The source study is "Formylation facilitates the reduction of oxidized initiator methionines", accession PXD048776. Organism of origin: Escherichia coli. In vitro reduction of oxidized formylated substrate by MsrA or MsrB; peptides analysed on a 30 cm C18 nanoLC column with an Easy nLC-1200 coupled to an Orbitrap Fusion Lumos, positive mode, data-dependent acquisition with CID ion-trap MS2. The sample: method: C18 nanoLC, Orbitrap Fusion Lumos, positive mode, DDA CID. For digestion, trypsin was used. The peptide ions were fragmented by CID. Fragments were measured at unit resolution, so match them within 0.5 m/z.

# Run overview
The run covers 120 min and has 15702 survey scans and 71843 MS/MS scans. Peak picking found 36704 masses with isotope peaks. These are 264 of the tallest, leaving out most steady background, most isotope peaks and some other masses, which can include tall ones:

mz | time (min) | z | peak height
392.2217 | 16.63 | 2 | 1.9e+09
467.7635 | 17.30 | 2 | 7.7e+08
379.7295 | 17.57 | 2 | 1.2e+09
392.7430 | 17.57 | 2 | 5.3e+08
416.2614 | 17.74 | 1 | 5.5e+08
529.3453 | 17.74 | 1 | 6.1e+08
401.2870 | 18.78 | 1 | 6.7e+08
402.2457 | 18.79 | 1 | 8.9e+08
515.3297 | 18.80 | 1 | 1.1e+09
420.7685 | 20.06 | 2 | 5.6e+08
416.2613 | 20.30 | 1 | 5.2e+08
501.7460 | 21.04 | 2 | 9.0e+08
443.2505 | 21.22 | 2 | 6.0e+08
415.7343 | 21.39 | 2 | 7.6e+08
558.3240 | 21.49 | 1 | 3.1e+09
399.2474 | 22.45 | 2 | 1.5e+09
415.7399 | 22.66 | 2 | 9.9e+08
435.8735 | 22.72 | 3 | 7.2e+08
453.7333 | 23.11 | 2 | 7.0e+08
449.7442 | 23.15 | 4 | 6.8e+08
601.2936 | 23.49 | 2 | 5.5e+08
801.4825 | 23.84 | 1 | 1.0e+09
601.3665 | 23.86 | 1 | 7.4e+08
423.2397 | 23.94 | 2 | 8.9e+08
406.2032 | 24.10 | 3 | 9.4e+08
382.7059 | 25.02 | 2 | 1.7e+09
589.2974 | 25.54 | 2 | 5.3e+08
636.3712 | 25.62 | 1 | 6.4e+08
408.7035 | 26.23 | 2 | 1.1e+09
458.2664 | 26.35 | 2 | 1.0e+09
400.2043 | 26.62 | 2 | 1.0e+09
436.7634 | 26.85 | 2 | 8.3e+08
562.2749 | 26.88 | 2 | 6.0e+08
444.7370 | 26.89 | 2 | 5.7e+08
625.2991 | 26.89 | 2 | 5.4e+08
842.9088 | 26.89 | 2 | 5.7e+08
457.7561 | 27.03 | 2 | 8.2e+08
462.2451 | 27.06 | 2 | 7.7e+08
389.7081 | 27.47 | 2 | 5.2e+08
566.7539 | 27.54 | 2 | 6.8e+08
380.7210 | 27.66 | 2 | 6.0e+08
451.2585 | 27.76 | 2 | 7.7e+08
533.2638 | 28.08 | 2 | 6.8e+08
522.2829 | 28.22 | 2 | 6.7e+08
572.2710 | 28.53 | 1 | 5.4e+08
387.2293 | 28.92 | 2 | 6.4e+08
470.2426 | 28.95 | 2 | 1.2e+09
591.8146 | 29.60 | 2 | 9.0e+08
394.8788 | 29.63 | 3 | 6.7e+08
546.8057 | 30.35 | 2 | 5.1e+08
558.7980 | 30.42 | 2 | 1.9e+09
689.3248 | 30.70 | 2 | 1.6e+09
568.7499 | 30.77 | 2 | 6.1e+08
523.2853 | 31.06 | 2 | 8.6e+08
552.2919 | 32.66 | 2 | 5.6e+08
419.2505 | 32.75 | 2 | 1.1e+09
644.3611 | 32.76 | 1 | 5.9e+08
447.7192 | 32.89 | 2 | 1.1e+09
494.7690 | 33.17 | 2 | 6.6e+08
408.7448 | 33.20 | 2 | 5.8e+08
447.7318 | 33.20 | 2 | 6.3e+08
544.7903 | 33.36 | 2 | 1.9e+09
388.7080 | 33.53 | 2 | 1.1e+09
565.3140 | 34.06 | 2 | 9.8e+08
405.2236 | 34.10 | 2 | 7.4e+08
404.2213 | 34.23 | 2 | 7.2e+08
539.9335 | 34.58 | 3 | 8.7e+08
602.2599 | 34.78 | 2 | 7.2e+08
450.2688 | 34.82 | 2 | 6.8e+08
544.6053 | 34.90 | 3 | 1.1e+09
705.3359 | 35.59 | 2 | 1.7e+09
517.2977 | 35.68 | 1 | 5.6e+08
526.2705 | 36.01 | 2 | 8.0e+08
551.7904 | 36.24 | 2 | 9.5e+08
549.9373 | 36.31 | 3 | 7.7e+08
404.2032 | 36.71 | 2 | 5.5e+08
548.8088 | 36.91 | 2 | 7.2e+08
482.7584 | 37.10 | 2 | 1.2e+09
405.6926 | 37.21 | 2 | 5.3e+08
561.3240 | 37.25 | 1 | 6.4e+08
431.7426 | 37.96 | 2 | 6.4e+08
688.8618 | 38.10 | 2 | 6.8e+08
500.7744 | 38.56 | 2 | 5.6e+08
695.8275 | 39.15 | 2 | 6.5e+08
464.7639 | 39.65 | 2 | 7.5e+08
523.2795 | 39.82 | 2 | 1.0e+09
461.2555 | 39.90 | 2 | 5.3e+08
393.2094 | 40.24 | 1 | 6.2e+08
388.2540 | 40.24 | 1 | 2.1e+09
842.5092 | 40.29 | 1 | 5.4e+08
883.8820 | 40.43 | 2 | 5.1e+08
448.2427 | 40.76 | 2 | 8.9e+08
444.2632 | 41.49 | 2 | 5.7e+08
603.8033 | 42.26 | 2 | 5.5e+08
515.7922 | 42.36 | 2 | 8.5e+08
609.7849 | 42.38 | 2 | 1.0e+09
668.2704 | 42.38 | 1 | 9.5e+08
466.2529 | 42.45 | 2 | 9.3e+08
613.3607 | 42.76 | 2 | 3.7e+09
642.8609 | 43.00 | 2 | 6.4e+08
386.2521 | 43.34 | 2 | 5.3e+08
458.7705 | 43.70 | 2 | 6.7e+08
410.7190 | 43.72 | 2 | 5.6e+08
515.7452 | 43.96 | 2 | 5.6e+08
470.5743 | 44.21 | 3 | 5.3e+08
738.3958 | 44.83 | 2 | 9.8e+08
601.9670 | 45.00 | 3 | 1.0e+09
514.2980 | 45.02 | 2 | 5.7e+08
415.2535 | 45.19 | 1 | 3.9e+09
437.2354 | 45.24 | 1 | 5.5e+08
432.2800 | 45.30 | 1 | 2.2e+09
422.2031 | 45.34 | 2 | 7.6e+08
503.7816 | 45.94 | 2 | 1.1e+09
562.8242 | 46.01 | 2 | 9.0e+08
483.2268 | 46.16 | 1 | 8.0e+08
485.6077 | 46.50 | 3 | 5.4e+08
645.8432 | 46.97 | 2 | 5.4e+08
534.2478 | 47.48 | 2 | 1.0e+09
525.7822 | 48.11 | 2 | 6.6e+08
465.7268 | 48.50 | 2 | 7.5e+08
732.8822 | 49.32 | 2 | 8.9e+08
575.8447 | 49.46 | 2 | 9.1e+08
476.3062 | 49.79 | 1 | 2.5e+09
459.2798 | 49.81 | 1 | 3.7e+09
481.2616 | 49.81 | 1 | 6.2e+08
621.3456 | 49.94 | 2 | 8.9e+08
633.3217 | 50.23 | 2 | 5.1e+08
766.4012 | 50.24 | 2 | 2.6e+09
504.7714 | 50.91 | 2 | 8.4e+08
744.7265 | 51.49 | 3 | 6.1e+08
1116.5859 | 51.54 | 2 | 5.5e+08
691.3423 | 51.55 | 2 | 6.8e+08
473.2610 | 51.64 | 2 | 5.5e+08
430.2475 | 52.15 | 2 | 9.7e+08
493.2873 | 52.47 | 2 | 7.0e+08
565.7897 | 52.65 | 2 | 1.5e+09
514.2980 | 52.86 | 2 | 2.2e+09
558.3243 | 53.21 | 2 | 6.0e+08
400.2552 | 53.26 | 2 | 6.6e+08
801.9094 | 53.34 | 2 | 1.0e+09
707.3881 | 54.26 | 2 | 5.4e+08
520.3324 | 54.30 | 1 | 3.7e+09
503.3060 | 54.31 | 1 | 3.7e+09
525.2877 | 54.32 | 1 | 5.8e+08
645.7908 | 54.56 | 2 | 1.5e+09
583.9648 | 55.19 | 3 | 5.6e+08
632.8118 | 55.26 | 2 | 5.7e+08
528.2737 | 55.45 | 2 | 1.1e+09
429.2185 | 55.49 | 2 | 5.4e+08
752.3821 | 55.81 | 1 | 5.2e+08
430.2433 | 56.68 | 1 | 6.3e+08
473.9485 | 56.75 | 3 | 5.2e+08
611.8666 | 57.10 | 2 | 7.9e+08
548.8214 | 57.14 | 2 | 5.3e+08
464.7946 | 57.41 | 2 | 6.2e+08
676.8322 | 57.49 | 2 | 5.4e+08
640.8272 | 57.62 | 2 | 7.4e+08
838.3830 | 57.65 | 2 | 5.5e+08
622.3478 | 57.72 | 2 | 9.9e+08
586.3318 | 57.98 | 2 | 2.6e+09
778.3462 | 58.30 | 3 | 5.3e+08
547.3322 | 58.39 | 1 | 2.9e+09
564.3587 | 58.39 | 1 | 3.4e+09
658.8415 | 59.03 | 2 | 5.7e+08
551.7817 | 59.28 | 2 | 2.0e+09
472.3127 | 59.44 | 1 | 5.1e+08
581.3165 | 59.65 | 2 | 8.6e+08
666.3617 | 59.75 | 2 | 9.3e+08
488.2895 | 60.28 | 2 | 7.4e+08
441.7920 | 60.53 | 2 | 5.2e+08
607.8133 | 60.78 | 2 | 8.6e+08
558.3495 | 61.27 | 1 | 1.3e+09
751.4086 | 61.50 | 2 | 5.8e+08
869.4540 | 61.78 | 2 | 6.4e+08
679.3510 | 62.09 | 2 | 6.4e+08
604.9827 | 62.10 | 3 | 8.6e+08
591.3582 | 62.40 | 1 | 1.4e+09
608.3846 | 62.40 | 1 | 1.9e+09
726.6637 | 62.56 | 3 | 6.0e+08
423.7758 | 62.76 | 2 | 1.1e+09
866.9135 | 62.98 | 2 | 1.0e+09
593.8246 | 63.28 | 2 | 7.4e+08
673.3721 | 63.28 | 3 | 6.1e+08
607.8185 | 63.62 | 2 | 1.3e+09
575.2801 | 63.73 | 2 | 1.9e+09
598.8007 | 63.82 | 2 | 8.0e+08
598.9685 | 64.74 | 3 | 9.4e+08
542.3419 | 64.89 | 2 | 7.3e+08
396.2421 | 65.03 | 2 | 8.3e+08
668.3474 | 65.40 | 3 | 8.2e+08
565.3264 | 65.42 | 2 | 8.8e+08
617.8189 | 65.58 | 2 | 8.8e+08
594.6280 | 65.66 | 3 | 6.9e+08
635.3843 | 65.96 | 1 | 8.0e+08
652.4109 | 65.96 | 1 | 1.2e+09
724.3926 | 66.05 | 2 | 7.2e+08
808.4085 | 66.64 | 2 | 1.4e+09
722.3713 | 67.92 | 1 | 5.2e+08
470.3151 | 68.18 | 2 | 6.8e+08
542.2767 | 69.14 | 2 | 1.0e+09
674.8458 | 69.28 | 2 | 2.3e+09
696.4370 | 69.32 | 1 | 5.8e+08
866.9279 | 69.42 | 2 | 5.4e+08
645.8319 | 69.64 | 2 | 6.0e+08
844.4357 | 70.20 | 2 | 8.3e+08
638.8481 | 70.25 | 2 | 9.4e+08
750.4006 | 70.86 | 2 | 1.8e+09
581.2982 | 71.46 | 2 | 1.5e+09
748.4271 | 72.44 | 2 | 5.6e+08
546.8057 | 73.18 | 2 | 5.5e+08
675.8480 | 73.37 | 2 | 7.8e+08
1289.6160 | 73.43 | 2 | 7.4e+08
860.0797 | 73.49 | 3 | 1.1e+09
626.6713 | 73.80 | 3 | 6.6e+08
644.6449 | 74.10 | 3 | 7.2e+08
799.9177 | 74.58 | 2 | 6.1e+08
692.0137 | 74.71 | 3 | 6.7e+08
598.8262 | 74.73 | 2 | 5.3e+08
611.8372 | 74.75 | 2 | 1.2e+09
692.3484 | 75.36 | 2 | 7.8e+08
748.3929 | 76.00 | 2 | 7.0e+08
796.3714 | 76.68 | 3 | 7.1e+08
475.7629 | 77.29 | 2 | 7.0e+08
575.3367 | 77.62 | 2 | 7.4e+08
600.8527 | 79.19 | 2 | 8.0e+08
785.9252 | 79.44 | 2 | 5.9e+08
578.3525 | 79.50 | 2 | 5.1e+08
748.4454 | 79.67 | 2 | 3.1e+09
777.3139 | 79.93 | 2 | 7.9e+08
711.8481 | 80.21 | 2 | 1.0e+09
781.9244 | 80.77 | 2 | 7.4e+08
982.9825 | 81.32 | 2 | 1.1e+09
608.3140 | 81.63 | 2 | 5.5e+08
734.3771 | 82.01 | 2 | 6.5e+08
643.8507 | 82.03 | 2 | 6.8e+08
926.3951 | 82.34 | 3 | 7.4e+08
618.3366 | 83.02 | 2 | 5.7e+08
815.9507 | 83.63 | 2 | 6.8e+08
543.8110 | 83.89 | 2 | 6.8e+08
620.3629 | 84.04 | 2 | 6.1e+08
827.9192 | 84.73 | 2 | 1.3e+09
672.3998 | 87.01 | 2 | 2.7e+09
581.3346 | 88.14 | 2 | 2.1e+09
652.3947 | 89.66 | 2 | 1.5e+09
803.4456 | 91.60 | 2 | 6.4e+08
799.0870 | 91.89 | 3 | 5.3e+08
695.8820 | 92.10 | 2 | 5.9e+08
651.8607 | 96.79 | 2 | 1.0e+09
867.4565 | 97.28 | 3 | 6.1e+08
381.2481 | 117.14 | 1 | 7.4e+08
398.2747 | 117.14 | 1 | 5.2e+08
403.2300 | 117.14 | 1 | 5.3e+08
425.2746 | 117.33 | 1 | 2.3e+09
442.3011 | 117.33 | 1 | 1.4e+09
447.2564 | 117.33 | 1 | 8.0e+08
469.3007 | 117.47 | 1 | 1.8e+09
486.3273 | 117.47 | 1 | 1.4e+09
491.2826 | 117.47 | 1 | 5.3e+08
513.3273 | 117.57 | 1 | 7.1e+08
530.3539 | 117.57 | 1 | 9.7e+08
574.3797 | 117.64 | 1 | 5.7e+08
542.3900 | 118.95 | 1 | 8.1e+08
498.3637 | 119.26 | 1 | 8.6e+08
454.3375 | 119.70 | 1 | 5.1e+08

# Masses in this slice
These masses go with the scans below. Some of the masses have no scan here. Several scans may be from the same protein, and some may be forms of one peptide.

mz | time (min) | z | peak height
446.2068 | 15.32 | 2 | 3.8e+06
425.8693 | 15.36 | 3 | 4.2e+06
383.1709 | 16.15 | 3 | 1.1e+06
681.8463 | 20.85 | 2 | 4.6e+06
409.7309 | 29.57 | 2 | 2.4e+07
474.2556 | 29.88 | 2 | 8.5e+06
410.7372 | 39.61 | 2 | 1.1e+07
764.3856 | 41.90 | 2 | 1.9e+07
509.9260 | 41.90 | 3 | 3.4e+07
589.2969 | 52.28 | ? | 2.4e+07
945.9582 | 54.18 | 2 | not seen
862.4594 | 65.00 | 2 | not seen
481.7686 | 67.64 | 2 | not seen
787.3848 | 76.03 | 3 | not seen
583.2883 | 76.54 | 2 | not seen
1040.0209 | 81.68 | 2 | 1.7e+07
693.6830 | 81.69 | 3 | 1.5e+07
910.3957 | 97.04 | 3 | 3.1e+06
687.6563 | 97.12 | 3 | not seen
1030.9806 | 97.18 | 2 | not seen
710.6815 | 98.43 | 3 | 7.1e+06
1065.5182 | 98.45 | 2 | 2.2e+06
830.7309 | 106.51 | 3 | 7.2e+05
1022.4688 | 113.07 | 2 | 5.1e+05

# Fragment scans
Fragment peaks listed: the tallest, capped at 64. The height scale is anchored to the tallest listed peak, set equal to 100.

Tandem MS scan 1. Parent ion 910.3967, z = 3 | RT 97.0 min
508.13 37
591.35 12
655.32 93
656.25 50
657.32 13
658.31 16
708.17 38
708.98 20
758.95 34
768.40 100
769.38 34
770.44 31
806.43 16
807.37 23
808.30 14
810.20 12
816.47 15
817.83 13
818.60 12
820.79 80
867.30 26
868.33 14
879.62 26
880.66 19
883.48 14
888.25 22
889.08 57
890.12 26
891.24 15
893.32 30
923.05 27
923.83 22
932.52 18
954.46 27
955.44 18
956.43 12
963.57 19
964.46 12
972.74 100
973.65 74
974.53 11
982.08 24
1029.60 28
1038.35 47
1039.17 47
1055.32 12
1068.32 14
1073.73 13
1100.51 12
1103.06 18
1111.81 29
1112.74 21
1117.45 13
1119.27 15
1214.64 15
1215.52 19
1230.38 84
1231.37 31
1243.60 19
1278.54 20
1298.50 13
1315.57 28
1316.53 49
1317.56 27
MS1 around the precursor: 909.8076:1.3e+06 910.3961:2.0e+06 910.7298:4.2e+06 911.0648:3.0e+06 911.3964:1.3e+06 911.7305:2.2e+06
What it could be:
- FIEAM(+15.99)DDDFNTPEAYSVLFDM(+15.99)AR (0.99)
Annotated peaks:
  768.40 y6
  655.32 y5
  889.08 y15^2
  656.25 y5 M+1
  1038.35 b18^2
  708.17 y12^2
  508.13 y4
  769.38 y6 M+1
  1111.81 b19^2
  1315.57 b11
  954.46 y8
  923.05 b16-H2O^2
  867.30 y7
  955.44 y8 M+1
  658.31 b11^2
  868.33 y7 M+1
  1117.45 y9
  1100.51 b9 or y9-NH3

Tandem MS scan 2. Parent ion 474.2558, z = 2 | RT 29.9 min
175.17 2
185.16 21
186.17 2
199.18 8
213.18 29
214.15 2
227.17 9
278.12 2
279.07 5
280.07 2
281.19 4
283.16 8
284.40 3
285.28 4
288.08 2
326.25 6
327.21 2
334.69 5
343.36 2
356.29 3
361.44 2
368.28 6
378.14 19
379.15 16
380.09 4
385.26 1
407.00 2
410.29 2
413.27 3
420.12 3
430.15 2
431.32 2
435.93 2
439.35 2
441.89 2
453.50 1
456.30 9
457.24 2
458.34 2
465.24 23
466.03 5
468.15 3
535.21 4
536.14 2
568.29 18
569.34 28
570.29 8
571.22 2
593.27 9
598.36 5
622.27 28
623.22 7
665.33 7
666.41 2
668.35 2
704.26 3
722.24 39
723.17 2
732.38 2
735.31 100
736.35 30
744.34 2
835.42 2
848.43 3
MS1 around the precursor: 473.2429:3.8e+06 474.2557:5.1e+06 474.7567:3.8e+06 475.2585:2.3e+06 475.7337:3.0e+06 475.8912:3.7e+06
What it could be:
- VLISDTDGK (0.99)
Annotated peaks:
  735.31 y7
  736.35 y7 M+1
  213.18 b2
  622.27 y6
  465.24 precursor-H2O^2
  185.16 a2
  623.22 y6 M+1
  326.25 b3
  368.28 y7^2
  535.21 y5
  420.12 y4
  848.43 y8
  413.27 b4
  744.34 b7

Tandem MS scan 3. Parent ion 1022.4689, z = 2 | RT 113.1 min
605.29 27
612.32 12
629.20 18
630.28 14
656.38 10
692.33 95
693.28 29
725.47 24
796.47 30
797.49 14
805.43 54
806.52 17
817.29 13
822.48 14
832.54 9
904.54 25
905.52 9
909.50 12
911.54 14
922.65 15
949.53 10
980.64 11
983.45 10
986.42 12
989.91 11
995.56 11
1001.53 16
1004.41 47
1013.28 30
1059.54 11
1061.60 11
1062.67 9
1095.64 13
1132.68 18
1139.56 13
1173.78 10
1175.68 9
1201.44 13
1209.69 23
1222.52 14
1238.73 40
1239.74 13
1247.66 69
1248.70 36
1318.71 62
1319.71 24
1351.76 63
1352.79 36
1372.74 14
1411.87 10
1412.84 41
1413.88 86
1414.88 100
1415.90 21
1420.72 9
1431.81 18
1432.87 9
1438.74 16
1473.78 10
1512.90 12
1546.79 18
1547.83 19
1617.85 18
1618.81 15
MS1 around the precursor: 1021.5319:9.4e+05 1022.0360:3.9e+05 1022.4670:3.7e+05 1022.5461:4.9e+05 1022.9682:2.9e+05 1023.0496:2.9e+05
What it could be:
- (-17.03)-QSWDATYNDASSFLNTLK (0.90)
Annotated peaks:
  805.43 y7-NH3
  605.29 y11^2
  1209.69 y11
  806.52 y7-NH3 M+1
  822.48 y7
  1372.74 y12
  1222.52 b11
  817.29 b7-H2O
  1095.64 y10
  909.50 y8
  980.64 y9
  1473.78 y13
  949.53 b8

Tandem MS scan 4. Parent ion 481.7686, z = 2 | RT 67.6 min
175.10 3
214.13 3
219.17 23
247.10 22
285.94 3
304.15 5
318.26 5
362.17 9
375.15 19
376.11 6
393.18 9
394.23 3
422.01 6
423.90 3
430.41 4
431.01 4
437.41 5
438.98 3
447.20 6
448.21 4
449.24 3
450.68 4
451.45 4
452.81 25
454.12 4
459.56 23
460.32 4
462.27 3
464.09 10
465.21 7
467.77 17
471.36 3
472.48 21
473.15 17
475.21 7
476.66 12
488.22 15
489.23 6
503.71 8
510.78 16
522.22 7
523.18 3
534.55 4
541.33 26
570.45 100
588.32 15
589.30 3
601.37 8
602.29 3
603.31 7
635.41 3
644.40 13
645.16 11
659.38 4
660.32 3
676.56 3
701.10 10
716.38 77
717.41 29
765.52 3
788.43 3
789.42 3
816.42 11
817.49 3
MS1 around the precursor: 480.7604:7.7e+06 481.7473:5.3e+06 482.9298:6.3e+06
What it could be:
- FVDLLAER (0.99)
Annotated peaks:
  570.45 b5-H2O
  716.38 y6
  717.41 y6 M+1
  219.17 a2
  247.10 b2
  375.15 y3
  488.22 y4
  588.32 b5
  362.17 b3
  601.37 y5
  475.21 b4
  376.11 y3 M+1
  447.20 a4
  489.23 y4 M+1
  304.15 y2
  659.38 b6
  175.10 y1
  589.30 b5 M+1
  788.43 b7
  602.29 y5 M+1

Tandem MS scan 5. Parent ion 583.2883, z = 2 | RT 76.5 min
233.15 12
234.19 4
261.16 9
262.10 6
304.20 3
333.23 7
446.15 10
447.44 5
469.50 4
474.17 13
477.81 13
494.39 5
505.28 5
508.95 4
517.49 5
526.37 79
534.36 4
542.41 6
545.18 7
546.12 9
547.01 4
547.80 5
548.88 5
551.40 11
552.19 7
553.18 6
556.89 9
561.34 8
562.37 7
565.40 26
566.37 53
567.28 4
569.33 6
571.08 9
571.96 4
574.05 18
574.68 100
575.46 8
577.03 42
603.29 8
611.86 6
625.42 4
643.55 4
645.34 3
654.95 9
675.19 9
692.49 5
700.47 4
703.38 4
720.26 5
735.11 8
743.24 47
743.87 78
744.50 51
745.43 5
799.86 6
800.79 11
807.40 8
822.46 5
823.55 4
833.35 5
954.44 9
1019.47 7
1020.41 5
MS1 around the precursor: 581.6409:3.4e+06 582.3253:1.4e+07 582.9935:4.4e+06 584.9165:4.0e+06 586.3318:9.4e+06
What it could be:
- NPM(+15.99)DFVLWK (0.99)
Annotated peaks:
  574.68 precursor-H2O^2
  526.37 y8^2
  477.81 y7^2
  474.17 b4
  446.15 y3
  954.44 y7
  603.29 b5-H2O
  807.40 y6
  545.18 y4
  333.23 y2
  1019.47 b8
  720.26 b6
  692.49 y5
  833.35 b7
  1020.41 b8 M+1
  703.38 b6-NH3

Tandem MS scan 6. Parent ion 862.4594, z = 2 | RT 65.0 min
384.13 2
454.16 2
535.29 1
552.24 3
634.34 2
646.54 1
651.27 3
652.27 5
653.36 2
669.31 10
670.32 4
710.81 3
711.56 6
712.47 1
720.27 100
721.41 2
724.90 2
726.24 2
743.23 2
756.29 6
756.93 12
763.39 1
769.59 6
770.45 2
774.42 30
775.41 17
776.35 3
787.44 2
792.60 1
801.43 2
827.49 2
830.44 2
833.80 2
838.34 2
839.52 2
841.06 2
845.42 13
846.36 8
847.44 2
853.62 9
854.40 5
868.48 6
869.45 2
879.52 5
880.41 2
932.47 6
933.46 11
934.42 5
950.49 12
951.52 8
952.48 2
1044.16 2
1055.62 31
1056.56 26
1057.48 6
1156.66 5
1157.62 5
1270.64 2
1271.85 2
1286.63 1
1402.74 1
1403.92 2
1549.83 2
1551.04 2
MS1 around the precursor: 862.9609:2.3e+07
What it could be:
- ADVPANTPLAPQQVFR (0.99)
Annotated peaks:
  720.27 y13^2
  1055.62 y9
  774.42 y6
  1056.56 y9 M+1
  775.41 y6 M+1
  845.42 y7
  950.49 b10
  933.46 b10-NH3
  669.31 b7
  853.62 precursor-H2O^2
  846.36 y7 M+1
  951.52 b10 M+1
  769.59 y14^2
  932.47 b10-H2O
  879.52 b9
  652.27 b7-NH3
  1157.62 b12-H2O
  1156.66 y10
  934.42 b10-NH3 M+1
  670.32 b7 M+1
  651.27 b7-H2O
  653.36 b7-NH3 M+1
  880.41 b9 M+1
  1549.83 b15
  1402.74 b14

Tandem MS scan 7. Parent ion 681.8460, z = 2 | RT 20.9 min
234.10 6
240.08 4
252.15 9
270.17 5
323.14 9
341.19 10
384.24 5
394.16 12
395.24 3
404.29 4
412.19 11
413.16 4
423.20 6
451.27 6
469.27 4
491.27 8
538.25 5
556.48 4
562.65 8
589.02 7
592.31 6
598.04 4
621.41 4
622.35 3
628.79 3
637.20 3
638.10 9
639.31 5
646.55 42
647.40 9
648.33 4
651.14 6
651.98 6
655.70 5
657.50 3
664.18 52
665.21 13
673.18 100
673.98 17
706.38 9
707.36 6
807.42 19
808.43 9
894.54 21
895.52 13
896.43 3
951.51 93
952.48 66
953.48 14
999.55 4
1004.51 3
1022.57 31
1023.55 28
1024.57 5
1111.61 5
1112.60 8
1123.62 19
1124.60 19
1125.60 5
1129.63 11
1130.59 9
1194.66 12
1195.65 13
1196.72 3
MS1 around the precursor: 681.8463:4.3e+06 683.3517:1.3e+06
What it could be:
- APATAGSTNTSGISK (0.99)
Annotated peaks:
  673.18 precursor-H2O^2
  951.51 y10
  952.48 y10 M+1
  646.55 y14^2
  1022.57 y11
  894.54 y9
  1123.62 y12
  807.42 y8
  895.52 y9 M+1
  394.16 b5-H2O
  1194.66 y13
  412.19 b5
  1129.63 b13
  341.19 b4
  323.14 b4-H2O
  1130.59 b13 M+1
  808.43 y8 M+1
  706.38 y7
  1112.60 b13-NH3
  491.27 y5
  592.31 y6
  234.10 y2
  451.27 b6-H2O
  384.24 a5
  538.25 b7-H2O
  1111.61 b13-H2O
  404.29 y4
  413.16 b5 M+1
  598.04 y13^2
  469.27 b6
  999.55 b12-NH3
  240.08 b3
  657.50 b8
  395.24 b5-H2O M+1
  1004.51 y11-H2O

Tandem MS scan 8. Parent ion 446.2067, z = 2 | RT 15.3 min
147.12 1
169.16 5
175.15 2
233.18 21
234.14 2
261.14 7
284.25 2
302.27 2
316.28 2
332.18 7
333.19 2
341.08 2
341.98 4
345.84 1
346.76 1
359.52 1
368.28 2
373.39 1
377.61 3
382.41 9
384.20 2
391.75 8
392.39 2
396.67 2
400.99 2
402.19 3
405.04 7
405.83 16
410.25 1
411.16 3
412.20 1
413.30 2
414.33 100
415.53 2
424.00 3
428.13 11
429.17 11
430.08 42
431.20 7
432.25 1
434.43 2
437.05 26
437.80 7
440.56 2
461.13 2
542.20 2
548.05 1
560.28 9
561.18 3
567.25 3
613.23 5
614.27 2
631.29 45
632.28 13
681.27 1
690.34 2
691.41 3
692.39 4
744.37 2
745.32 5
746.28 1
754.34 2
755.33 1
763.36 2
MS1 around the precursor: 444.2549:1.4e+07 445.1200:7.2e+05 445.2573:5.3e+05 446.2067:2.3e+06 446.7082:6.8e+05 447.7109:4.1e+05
What it could be:
- M(+15.99)IAEM(+15.99)HK (0.99)
Annotated peaks:
  631.29 y5
  437.05 precursor-H2O^2
  233.18 a2
  632.28 y5 M+1
  560.28 y4
  332.18 b3
  431.20 y3
  261.14 b2
  613.23 y5-H2O
  745.32 b6
  561.18 y4 M+1
  316.28 y5^2
  542.20 y4-H2O
  413.30 y3-H2O
  744.37 y6
  746.28 b6 M+1
  432.25 y3 M+1

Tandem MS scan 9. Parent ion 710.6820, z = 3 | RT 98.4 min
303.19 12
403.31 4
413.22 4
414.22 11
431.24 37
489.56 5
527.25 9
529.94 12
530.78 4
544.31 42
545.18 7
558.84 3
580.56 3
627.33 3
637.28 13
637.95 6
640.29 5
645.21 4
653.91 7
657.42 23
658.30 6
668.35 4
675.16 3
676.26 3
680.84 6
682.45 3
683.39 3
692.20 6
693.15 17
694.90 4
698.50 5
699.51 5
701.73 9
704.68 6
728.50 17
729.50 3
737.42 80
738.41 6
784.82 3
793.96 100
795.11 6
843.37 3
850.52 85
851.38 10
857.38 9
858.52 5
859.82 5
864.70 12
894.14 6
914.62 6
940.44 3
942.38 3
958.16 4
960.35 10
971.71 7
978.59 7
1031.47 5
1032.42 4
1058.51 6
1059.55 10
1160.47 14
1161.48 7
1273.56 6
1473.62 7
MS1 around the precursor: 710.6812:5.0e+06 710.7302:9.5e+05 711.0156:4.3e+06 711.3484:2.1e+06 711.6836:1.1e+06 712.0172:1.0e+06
What it could be:
- SGAQADDSEVAEIEALIQQR (0.99)
Annotated peaks:
  793.96 b16^2
  850.52 b17^2
  737.42 b15^2
  544.31 y4
  431.24 y3
  657.42 y5
  728.50 y6
  693.15 b14-H2O^2 or b14-NH3^2
  1160.47 b12
  637.28 b13^2
  303.19 y2
  414.22 y3-NH3
  960.35 b10
  527.25 y4-NH3
  857.38 y7
  701.73 b14^2
  1161.48 b12 M+1
  545.18 y4 M+1
  1473.62 b15
  978.59 b19^2
  894.14 y16^2
  658.30 y5 M+1
  1273.56 b13
  914.62 b18^2
  1031.47 b11
  645.21 b7
  958.16 y17^2
  413.22 y3-H2O
  1032.42 b11 M+1
  784.82 b16-H2O^2
  843.37 b9-H2O
  942.38 b10-H2O
  729.50 y6 M+1

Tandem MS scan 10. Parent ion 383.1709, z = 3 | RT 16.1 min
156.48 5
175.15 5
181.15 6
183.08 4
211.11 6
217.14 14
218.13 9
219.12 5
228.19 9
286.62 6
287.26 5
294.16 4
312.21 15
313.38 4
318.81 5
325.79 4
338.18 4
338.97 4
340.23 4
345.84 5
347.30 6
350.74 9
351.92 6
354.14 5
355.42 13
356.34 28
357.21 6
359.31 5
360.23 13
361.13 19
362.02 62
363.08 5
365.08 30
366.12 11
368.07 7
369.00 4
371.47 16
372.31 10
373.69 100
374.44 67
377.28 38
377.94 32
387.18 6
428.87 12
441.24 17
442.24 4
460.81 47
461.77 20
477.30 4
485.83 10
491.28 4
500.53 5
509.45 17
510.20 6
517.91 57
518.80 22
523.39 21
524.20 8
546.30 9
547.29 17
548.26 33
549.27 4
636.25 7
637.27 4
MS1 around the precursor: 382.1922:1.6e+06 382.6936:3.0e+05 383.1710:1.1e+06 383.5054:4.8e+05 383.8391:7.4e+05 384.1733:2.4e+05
What it could be:
- LNM(+15.99)M(+15.99)NAEHR (0.99)
Annotated peaks:
  517.91 y8^2
  460.81 y7^2
  377.28 precursor-H2O^3
  441.24 y3
  312.21 y2
  228.19 b2
  636.25 b5
  387.18 y6^2
  175.15 y1
  442.24 y3 M+1

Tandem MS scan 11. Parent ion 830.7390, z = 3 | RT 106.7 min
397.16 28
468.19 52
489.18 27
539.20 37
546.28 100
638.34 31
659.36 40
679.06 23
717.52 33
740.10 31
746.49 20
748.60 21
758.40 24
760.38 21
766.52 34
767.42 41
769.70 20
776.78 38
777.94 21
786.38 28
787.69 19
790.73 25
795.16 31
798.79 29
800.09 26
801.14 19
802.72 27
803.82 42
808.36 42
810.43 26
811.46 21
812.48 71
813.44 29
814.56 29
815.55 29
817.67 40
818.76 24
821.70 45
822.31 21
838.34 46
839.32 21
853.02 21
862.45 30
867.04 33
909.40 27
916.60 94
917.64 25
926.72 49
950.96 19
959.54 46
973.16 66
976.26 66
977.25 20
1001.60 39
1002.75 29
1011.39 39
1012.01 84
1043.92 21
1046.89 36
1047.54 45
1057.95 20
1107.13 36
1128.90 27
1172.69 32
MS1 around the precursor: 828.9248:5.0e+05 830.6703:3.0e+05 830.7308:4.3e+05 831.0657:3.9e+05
What it could be:
- SGLQWSDGQPLTAEDFVLGWQR (0.90)
Annotated peaks:
  546.28 y4
  916.60 y16^2 or b17^2
  973.16 b18^2
  959.54 b9
  659.36 y5 or b6
  1001.60 b19^2
  766.52 y13^2
  867.04 b16^2
  489.18 y3
  758.40 y6

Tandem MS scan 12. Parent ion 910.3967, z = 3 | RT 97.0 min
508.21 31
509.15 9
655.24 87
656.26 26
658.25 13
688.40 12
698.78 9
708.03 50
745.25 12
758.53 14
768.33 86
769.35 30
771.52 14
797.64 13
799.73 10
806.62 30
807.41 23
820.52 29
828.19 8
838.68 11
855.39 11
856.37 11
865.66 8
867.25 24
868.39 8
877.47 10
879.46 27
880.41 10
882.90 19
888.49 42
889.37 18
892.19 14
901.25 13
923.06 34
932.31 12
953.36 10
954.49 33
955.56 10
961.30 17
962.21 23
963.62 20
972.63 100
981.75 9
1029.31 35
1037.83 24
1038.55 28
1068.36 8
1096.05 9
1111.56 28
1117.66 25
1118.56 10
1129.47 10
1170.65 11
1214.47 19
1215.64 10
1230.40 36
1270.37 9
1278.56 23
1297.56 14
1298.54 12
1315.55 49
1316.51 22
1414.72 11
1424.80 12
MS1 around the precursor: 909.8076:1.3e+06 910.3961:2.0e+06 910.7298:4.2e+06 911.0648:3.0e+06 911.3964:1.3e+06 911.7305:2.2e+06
Same precursor as scan 1 and at about the same time. The peaks in common include that scan's b11^2, b19^2, y4, y5, y6, y8, y9 and y12^2.
What it could be:
- FIEAM(+15.99)DDDFNTPEAYSVLFDM(+15.99)AR (0.99)
Annotated peaks:
  972.63 b17-H2O^2
  655.24 y5
  768.33 y6
  708.03 y12^2
  1315.55 b11
  888.49 b15^2
  923.06 b16-H2O^2
  954.49 y8
  508.21 y4
  769.35 y6 M+1
  1111.56 b19^2
  879.46 b15-H2O^2
  656.26 y5 M+1
  1117.66 y9
  1316.51 b11 M+1
  1214.47 b10
  771.52 b13^2
  758.53 y13^2
  658.25 b11^2
  1170.65 y20^2
  1414.72 y12
  955.56 y8 M+1
  1118.56 y9 M+1
  1215.64 b10 M+1
  953.36 b8
  509.15 y4 M+1

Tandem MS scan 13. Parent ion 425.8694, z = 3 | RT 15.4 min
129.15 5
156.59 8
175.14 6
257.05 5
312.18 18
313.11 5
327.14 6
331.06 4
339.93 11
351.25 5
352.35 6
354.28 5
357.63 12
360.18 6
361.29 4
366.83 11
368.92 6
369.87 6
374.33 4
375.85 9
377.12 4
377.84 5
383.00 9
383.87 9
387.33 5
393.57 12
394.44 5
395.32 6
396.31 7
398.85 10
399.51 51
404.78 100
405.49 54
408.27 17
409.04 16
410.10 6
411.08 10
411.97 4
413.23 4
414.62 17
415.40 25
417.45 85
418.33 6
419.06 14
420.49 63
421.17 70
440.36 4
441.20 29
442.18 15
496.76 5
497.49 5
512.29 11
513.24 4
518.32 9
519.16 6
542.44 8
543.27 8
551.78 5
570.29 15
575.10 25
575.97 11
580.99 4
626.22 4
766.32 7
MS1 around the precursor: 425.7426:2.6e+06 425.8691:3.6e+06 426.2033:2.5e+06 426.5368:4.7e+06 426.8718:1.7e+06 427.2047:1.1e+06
Relative to scan 10, the neutral mass is about 128.10 Da heavier. Recurring here: scan 10's y1, y2, y3 and y6^2.
What it could be:
- KLNM(+15.99)M(+15.99)NAEHR (0.95)
Annotated peaks:
  441.20 y3
  312.18 y2
  512.29 y4
  383.00 b6^2
  175.14 y1
  387.33 y6^2
  626.22 y5
  513.24 y4 M+1

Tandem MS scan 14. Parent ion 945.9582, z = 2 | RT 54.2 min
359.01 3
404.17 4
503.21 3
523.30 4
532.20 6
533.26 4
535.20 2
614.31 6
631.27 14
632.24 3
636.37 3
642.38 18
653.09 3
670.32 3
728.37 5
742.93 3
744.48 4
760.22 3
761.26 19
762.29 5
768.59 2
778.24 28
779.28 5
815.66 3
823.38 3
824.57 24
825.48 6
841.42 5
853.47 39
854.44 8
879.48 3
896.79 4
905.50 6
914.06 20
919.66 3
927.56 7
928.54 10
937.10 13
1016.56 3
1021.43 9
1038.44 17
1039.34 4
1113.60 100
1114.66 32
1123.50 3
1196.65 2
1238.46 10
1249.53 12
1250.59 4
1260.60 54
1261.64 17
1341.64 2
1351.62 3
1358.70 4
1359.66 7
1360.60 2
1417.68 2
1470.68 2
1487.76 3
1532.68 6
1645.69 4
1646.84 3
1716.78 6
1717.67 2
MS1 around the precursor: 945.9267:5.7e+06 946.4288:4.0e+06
What it could be:
- QIINAIDNM(+15.99)TDIEQEK (0.90)
Annotated peaks:
  1113.60 b10-NH3
  1114.66 b10-NH3 M+1
  761.26 y6
  937.10 precursor-H2O^2
  1238.46 y10
  1716.78 a15
  762.29 y6 M+1
  523.30 b5-NH3
  1358.70 b12
  404.17 y3
  1351.62 y11
  1123.50 y9
  1487.76 b13
  636.37 b6-NH3
  768.59 b7
  1470.68 b13-NH3
  1341.64 b12-NH3

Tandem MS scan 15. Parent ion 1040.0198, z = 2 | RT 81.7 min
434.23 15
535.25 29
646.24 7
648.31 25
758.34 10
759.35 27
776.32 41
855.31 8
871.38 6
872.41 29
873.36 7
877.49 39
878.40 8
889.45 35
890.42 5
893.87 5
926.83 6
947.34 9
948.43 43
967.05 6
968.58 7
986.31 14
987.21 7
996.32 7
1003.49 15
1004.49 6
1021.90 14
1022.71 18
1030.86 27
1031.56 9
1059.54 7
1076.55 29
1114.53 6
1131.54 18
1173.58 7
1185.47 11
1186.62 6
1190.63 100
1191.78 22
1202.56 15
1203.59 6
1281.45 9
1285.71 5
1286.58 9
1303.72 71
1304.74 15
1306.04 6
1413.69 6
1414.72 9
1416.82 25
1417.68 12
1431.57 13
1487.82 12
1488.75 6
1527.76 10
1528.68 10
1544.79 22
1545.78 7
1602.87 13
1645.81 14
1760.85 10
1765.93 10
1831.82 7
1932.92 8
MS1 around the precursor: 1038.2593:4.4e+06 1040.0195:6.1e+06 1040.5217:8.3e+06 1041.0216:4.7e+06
What it could be:
- NAQYDALLNQATQITDATK (0.99)
Annotated peaks:
  1190.63 y11
  1303.72 y12
  948.43 y9
  776.32 b7 or y7
  877.49 y8
  889.45 b8
  872.41 b8-NH3
  1076.55 y10
  535.25 y5
  1030.86 precursor-H2O^2
  759.35 b7-NH3 or y7-NH3
  648.31 y6
  1416.82 y13
  1191.78 y11 M+1
  1544.79 b14
  1131.54 b10
  1304.74 y12 M+1
  1202.56 b11
  1003.49 b9
  434.23 y4
  1645.81 b15
  1602.87 y15
  1431.57 b13
  1417.68 y13 M+1
  1487.82 y14
  1185.47 b11-NH3
  758.34 b7-H2O
  1527.76 b14-NH3
  1760.85 b16
  1765.93 y16
  1528.68 b14-NH3 M+1
  1286.58 b12-NH3
  947.34 y17^2
  1414.72 b13-NH3
  1932.92 b18
  878.40 y8 M+1
  1059.54 y10-NH3
  1173.58 y11-NH3
  1545.78 b14 M+1
  1831.82 b17
  873.36 b8-NH3 M+1
  646.24 b6-NH3
  1004.49 b9 M+1
  1413.69 b13-H2O
  1186.62 b11-NH3 M+1
  871.38 b8-H2O
  1114.53 b10-NH3
  1488.75 y14 M+1
  1203.59 b11 M+1
  890.42 b8 M+1

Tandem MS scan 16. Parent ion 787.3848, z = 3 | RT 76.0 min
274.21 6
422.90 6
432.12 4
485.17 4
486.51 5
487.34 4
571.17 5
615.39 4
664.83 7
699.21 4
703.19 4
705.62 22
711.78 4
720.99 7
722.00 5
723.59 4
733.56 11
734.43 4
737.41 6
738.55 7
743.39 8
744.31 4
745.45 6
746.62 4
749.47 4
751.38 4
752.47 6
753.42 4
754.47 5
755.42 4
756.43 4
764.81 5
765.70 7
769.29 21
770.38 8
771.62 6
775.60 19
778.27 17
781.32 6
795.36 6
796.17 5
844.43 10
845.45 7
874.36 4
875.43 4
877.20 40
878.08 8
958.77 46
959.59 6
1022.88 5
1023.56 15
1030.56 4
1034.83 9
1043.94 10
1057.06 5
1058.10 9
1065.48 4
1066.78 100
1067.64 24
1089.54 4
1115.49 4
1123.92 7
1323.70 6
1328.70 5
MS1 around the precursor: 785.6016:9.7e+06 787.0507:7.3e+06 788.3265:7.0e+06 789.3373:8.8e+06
What it could be:
- LNSEYYNFNLEKPPFNDVR via the M+1 peak (0.98)
Annotated peaks:
  1066.78 y17^2
  958.77 y15^2
  877.20 y14^2
  844.43 y7
  1043.94 b17^2
  1034.83 b17-H2O^2 or b17-NH3^2
  743.39 y18-H2O^3
  664.83 y11^2
  738.55 y12^2
  845.45 y7 M+1
  274.21 y2
  795.36 y13^2
  1328.70 y11
  485.17 y4-H2O

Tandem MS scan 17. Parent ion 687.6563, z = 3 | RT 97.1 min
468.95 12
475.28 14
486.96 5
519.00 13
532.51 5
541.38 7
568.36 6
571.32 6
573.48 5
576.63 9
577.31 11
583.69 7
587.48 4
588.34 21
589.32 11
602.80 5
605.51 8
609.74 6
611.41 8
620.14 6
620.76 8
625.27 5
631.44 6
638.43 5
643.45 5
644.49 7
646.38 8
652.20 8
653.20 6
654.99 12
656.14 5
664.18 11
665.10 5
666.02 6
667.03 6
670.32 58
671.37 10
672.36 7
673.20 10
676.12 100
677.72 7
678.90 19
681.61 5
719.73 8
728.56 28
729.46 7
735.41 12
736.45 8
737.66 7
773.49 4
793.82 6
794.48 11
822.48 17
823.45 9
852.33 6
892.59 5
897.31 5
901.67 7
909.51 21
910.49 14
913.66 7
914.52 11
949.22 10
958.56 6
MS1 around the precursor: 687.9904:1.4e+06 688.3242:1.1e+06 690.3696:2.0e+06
What it could be:
- QSWDATYNDASSFLNTLK (0.90)
Annotated peaks:
  588.34 y5
  909.51 y8
  822.48 y7
  910.49 y8 M+1
  475.28 y4
  735.41 y6
  654.99 b12-H2O^2
  589.32 y5 M+1
  823.45 y7 M+1
  852.33 b7

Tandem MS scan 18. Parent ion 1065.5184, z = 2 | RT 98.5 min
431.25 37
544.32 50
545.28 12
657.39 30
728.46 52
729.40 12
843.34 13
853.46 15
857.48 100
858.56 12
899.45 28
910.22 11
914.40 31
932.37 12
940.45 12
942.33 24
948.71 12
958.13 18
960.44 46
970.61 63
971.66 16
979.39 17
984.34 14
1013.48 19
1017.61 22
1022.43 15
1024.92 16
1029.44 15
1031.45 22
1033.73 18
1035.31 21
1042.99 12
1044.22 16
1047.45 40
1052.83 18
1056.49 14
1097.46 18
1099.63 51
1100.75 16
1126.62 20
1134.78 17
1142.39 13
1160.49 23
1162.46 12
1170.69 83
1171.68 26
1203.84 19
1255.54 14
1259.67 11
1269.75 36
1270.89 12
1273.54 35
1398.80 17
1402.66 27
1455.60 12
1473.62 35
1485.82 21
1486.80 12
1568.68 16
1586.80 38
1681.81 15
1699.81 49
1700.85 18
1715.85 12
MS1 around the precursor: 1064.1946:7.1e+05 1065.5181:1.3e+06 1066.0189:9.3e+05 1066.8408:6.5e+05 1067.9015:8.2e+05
Same neutral mass as scan 9, in a different charge state and at about the same time. Recurring here: scan 9's b13, b15, y3, y4, y5, y6, y7 and y17^2.
What it could be:
- SGAQADDSEVAEIEALIQQR (0.99)
Annotated peaks:
  857.48 y7
  1170.69 y10
  970.61 y8
  728.46 y6
  1099.63 y9
  544.32 y4
  1699.81 b17
  960.44 b10
  1586.80 b16
  431.25 y3
  1269.75 y11
  1273.54 b13
  1473.62 b15
  657.39 y5
  1402.66 b14
  1171.68 y10 M+1
  942.33 b10-H2O
  1160.49 b12
  1031.45 b11
  1485.82 y13
  1013.48 b11-H2O
  958.13 y17^2
  1700.85 b17 M+1
  1398.80 y12
  971.66 y8 M+1
  1568.68 b16-H2O
  1100.75 y9 M+1
  1681.81 b17-H2O
  1056.49 precursor-H2O^2
  1255.54 b13-H2O
  843.34 b9-H2O
  1142.39 b12-H2O
  1486.80 y13 M+1
  932.37 a10
  1455.60 b15-H2O
  545.28 y4 M+1
  1715.85 y15
  729.40 y6 M+1
  1270.89 y11 M+1

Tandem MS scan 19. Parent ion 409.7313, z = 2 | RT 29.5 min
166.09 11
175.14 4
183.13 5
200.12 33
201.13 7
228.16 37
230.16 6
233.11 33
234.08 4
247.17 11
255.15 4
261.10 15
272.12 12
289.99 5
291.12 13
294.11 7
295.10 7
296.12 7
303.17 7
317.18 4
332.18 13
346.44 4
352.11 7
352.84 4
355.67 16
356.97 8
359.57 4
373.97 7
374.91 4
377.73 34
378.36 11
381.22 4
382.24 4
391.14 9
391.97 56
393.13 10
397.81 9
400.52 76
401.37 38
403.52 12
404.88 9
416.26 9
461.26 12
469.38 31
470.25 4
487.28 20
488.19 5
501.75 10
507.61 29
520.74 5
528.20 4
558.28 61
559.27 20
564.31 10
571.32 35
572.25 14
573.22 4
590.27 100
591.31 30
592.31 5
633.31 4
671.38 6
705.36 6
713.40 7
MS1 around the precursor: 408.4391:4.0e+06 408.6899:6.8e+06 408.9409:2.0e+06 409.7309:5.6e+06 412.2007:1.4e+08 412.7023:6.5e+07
What it could be:
- M(+15.99)IAALQR (0.99)
Annotated peaks:
  400.52 precursor-H2O^2
  558.28 y5
  233.11 a2
  559.27 y5 M+1
  487.28 y4
  261.10 b2
  332.18 b3
  416.26 y3
  303.17 y2
  671.38 y6
  488.19 y4 M+1
  175.14 y1

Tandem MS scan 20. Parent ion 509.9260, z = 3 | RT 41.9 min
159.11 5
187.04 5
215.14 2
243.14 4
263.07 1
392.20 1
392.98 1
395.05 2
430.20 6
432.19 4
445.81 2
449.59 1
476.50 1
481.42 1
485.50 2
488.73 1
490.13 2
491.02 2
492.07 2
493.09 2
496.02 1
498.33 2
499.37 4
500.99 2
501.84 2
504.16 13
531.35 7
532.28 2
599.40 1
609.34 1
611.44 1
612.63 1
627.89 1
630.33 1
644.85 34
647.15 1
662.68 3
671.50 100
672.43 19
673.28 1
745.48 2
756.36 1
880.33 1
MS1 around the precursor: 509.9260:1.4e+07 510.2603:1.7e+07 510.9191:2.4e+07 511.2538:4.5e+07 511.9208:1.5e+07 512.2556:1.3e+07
What it could be:
- SVSNHEEDVVTALK (0.99)
Annotated peaks:
  671.50 y12^2
  504.16 precursor-H2O^3
  531.35 y5
  187.04 b2
  159.11 a2
  499.37 b9^2
  243.14 y2-NH3
  432.19 y4
  532.28 y5 M+1

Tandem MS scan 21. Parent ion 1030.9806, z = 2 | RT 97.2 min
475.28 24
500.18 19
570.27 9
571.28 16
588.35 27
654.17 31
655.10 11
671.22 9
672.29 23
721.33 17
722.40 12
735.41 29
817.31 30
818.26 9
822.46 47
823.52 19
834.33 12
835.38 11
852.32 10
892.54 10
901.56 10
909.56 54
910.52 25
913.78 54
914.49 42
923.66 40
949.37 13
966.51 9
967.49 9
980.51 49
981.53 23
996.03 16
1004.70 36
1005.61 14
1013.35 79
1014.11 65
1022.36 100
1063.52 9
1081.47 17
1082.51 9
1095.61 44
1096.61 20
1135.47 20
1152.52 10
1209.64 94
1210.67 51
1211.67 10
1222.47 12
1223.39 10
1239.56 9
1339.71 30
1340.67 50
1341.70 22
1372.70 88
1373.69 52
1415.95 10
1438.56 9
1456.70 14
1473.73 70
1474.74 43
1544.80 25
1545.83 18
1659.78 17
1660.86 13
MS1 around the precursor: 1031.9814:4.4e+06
Same neutral mass as scan 17, at another charge and at about the same time. Recurring here: scan 17's b7, y4, y6, y7 and y8.
What it could be:
- QSWDATYNDASSFLNTLK (0.99)
Annotated peaks:
  1022.36 precursor-H2O^2
  1209.64 y11
  1372.70 y12
  1473.73 y13
  909.56 y8
  1373.69 y12 M+1
  1210.67 y11 M+1
  980.51 y9
  822.46 y7
  1095.61 y10
  1474.74 y13 M+1
  923.66 y16^2
  735.41 y6
  588.35 y5 or b5
  910.52 y8 M+1
  1544.80 y14
  475.28 y4
  672.29 b6-NH3
  981.53 y9 M+1
  1096.61 y10 M+1
  1135.47 b10-NH3
  500.18 b4-NH3
  823.52 y7 M+1
  1545.83 y14 M+1
  1081.47 b9
  1659.78 y15
  571.28 b5-NH3
  1456.70 y13-NH3
  1660.86 y15 M+1
  949.37 b8-NH3
  1222.47 b11-NH3
  834.33 b7-H2O
  892.54 y8-NH3
  1152.52 b10
  852.32 b7
  1223.39 b11-NH3 M+1
  1063.52 b9-H2O
  671.22 b6-H2O
  1082.51 b9 M+1
  570.27 b5-H2O
  966.51 b8
  1239.56 b11

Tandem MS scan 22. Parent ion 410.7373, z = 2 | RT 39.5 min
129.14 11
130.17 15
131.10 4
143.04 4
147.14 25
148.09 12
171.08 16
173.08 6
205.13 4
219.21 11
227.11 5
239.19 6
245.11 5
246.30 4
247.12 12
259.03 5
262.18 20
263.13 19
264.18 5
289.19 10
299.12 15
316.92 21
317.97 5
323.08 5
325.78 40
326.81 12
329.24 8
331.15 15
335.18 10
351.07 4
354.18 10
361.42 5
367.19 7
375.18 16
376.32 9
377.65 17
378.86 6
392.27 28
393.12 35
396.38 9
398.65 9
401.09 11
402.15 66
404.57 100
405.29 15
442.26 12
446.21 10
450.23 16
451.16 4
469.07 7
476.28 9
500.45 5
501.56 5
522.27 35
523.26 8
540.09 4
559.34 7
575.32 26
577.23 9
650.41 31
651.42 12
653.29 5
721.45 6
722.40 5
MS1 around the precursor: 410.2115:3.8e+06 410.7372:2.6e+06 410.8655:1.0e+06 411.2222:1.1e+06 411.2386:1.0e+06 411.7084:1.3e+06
What it could be:
- VAQFLSR (0.99)
Annotated peaks:
  325.78 y5^2
  522.27 y4
  650.41 y5
  262.18 y2
  375.18 y3
  171.08 b2
  299.12 b3
  651.42 y5 M+1
  446.21 b4
  523.26 y4 M+1
  559.34 b5
  721.45 y6
  245.11 y2-NH3
  143.04 a2

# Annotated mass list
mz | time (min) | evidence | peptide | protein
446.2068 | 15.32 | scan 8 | M(+15.99)IAEM(+15.99)HK | cysS
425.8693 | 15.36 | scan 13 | KLNM(+15.99)M(+15.99)NAEHR | yggX
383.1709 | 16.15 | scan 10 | LNM(+15.99)M(+15.99)NAEHR | yggX
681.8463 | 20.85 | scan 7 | APATAGSTNTSGISK | rcnB
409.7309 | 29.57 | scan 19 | M(+15.99)IAALQR | htpX
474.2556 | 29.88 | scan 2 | VLISDTDGK | rcnB
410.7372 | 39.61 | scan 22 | VAQFLSR | yfeD
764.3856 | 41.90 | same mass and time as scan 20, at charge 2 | SVSNHEEDVVTALK | narL
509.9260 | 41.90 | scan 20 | SVSNHEEDVVTALK | narL
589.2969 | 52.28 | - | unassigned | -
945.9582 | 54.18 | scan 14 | QIINAIDNM(+15.99)TDIEQEK | yfeD
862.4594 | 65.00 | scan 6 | ADVPANTPLAPQQVFR | ygiS
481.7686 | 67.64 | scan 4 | FVDLLAER | pth
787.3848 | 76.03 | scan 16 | LNSEYYNFNLEKPPFNDVR via the M+1 peak | ygiS
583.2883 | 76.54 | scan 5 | NPM(+15.99)DFVLWK | cysS
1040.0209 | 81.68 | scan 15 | NAQYDALLNQATQITDATK | ygiS
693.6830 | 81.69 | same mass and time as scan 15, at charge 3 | NAQYDALLNQATQITDATK | ygiS
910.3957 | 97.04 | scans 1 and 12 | FIEAM(+15.99)DDDFNTPEAYSVLFDM(+15.99)AR | cysS
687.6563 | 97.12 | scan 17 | QSWDATYNDASSFLNTLK | ygiS
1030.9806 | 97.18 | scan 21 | QSWDATYNDASSFLNTLK | ygiS
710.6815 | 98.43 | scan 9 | SGAQADDSEVAEIEALIQQR | cysS
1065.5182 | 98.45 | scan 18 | SGAQADDSEVAEIEALIQQR | cysS
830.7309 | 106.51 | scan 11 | SGLQWSDGQPLTAEDFVLGWQR | ygiS
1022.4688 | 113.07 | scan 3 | (-17.03)-QSWDATYNDASSFLNTLK | ygiS

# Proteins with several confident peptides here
- Scans 1, 5, 8, 9, 12 and 18: 4 peptides of Cysteine--tRNA ligase (cysS, Q8XCT9). These scans cover residues 92-98, 177-185, 342-364 and 404-423 of its 461 residues.
- Scans 2 and 7: 2 peptides of Nickel/cobalt homeostasis protein RcnB (rcnB, P64534). These scans cover residues 22-36 and 91-99 of its 112 residues.
- Scans 3, 6, 11, 15, 16, 17 and 21: 5 peptides of Probable deoxycholate-binding periplasmic protein YgiS (ygiS, Q46863). These scans cover residues 21-36, 99-120, 289-307, 432-449 and 461-479 of its 535 residues.
- Scans 10 and 13: 2 peptides of Probable Fe(2+)-trafficking protein (yggX, P0A8P4). These scans cover residues 54-63 of its 91 residues.
- Scans 14 and 22: 2 peptides of Uncharacterized protein YfeD (yfeD, P27238). These scans cover residues 92-114 of its 130 residues.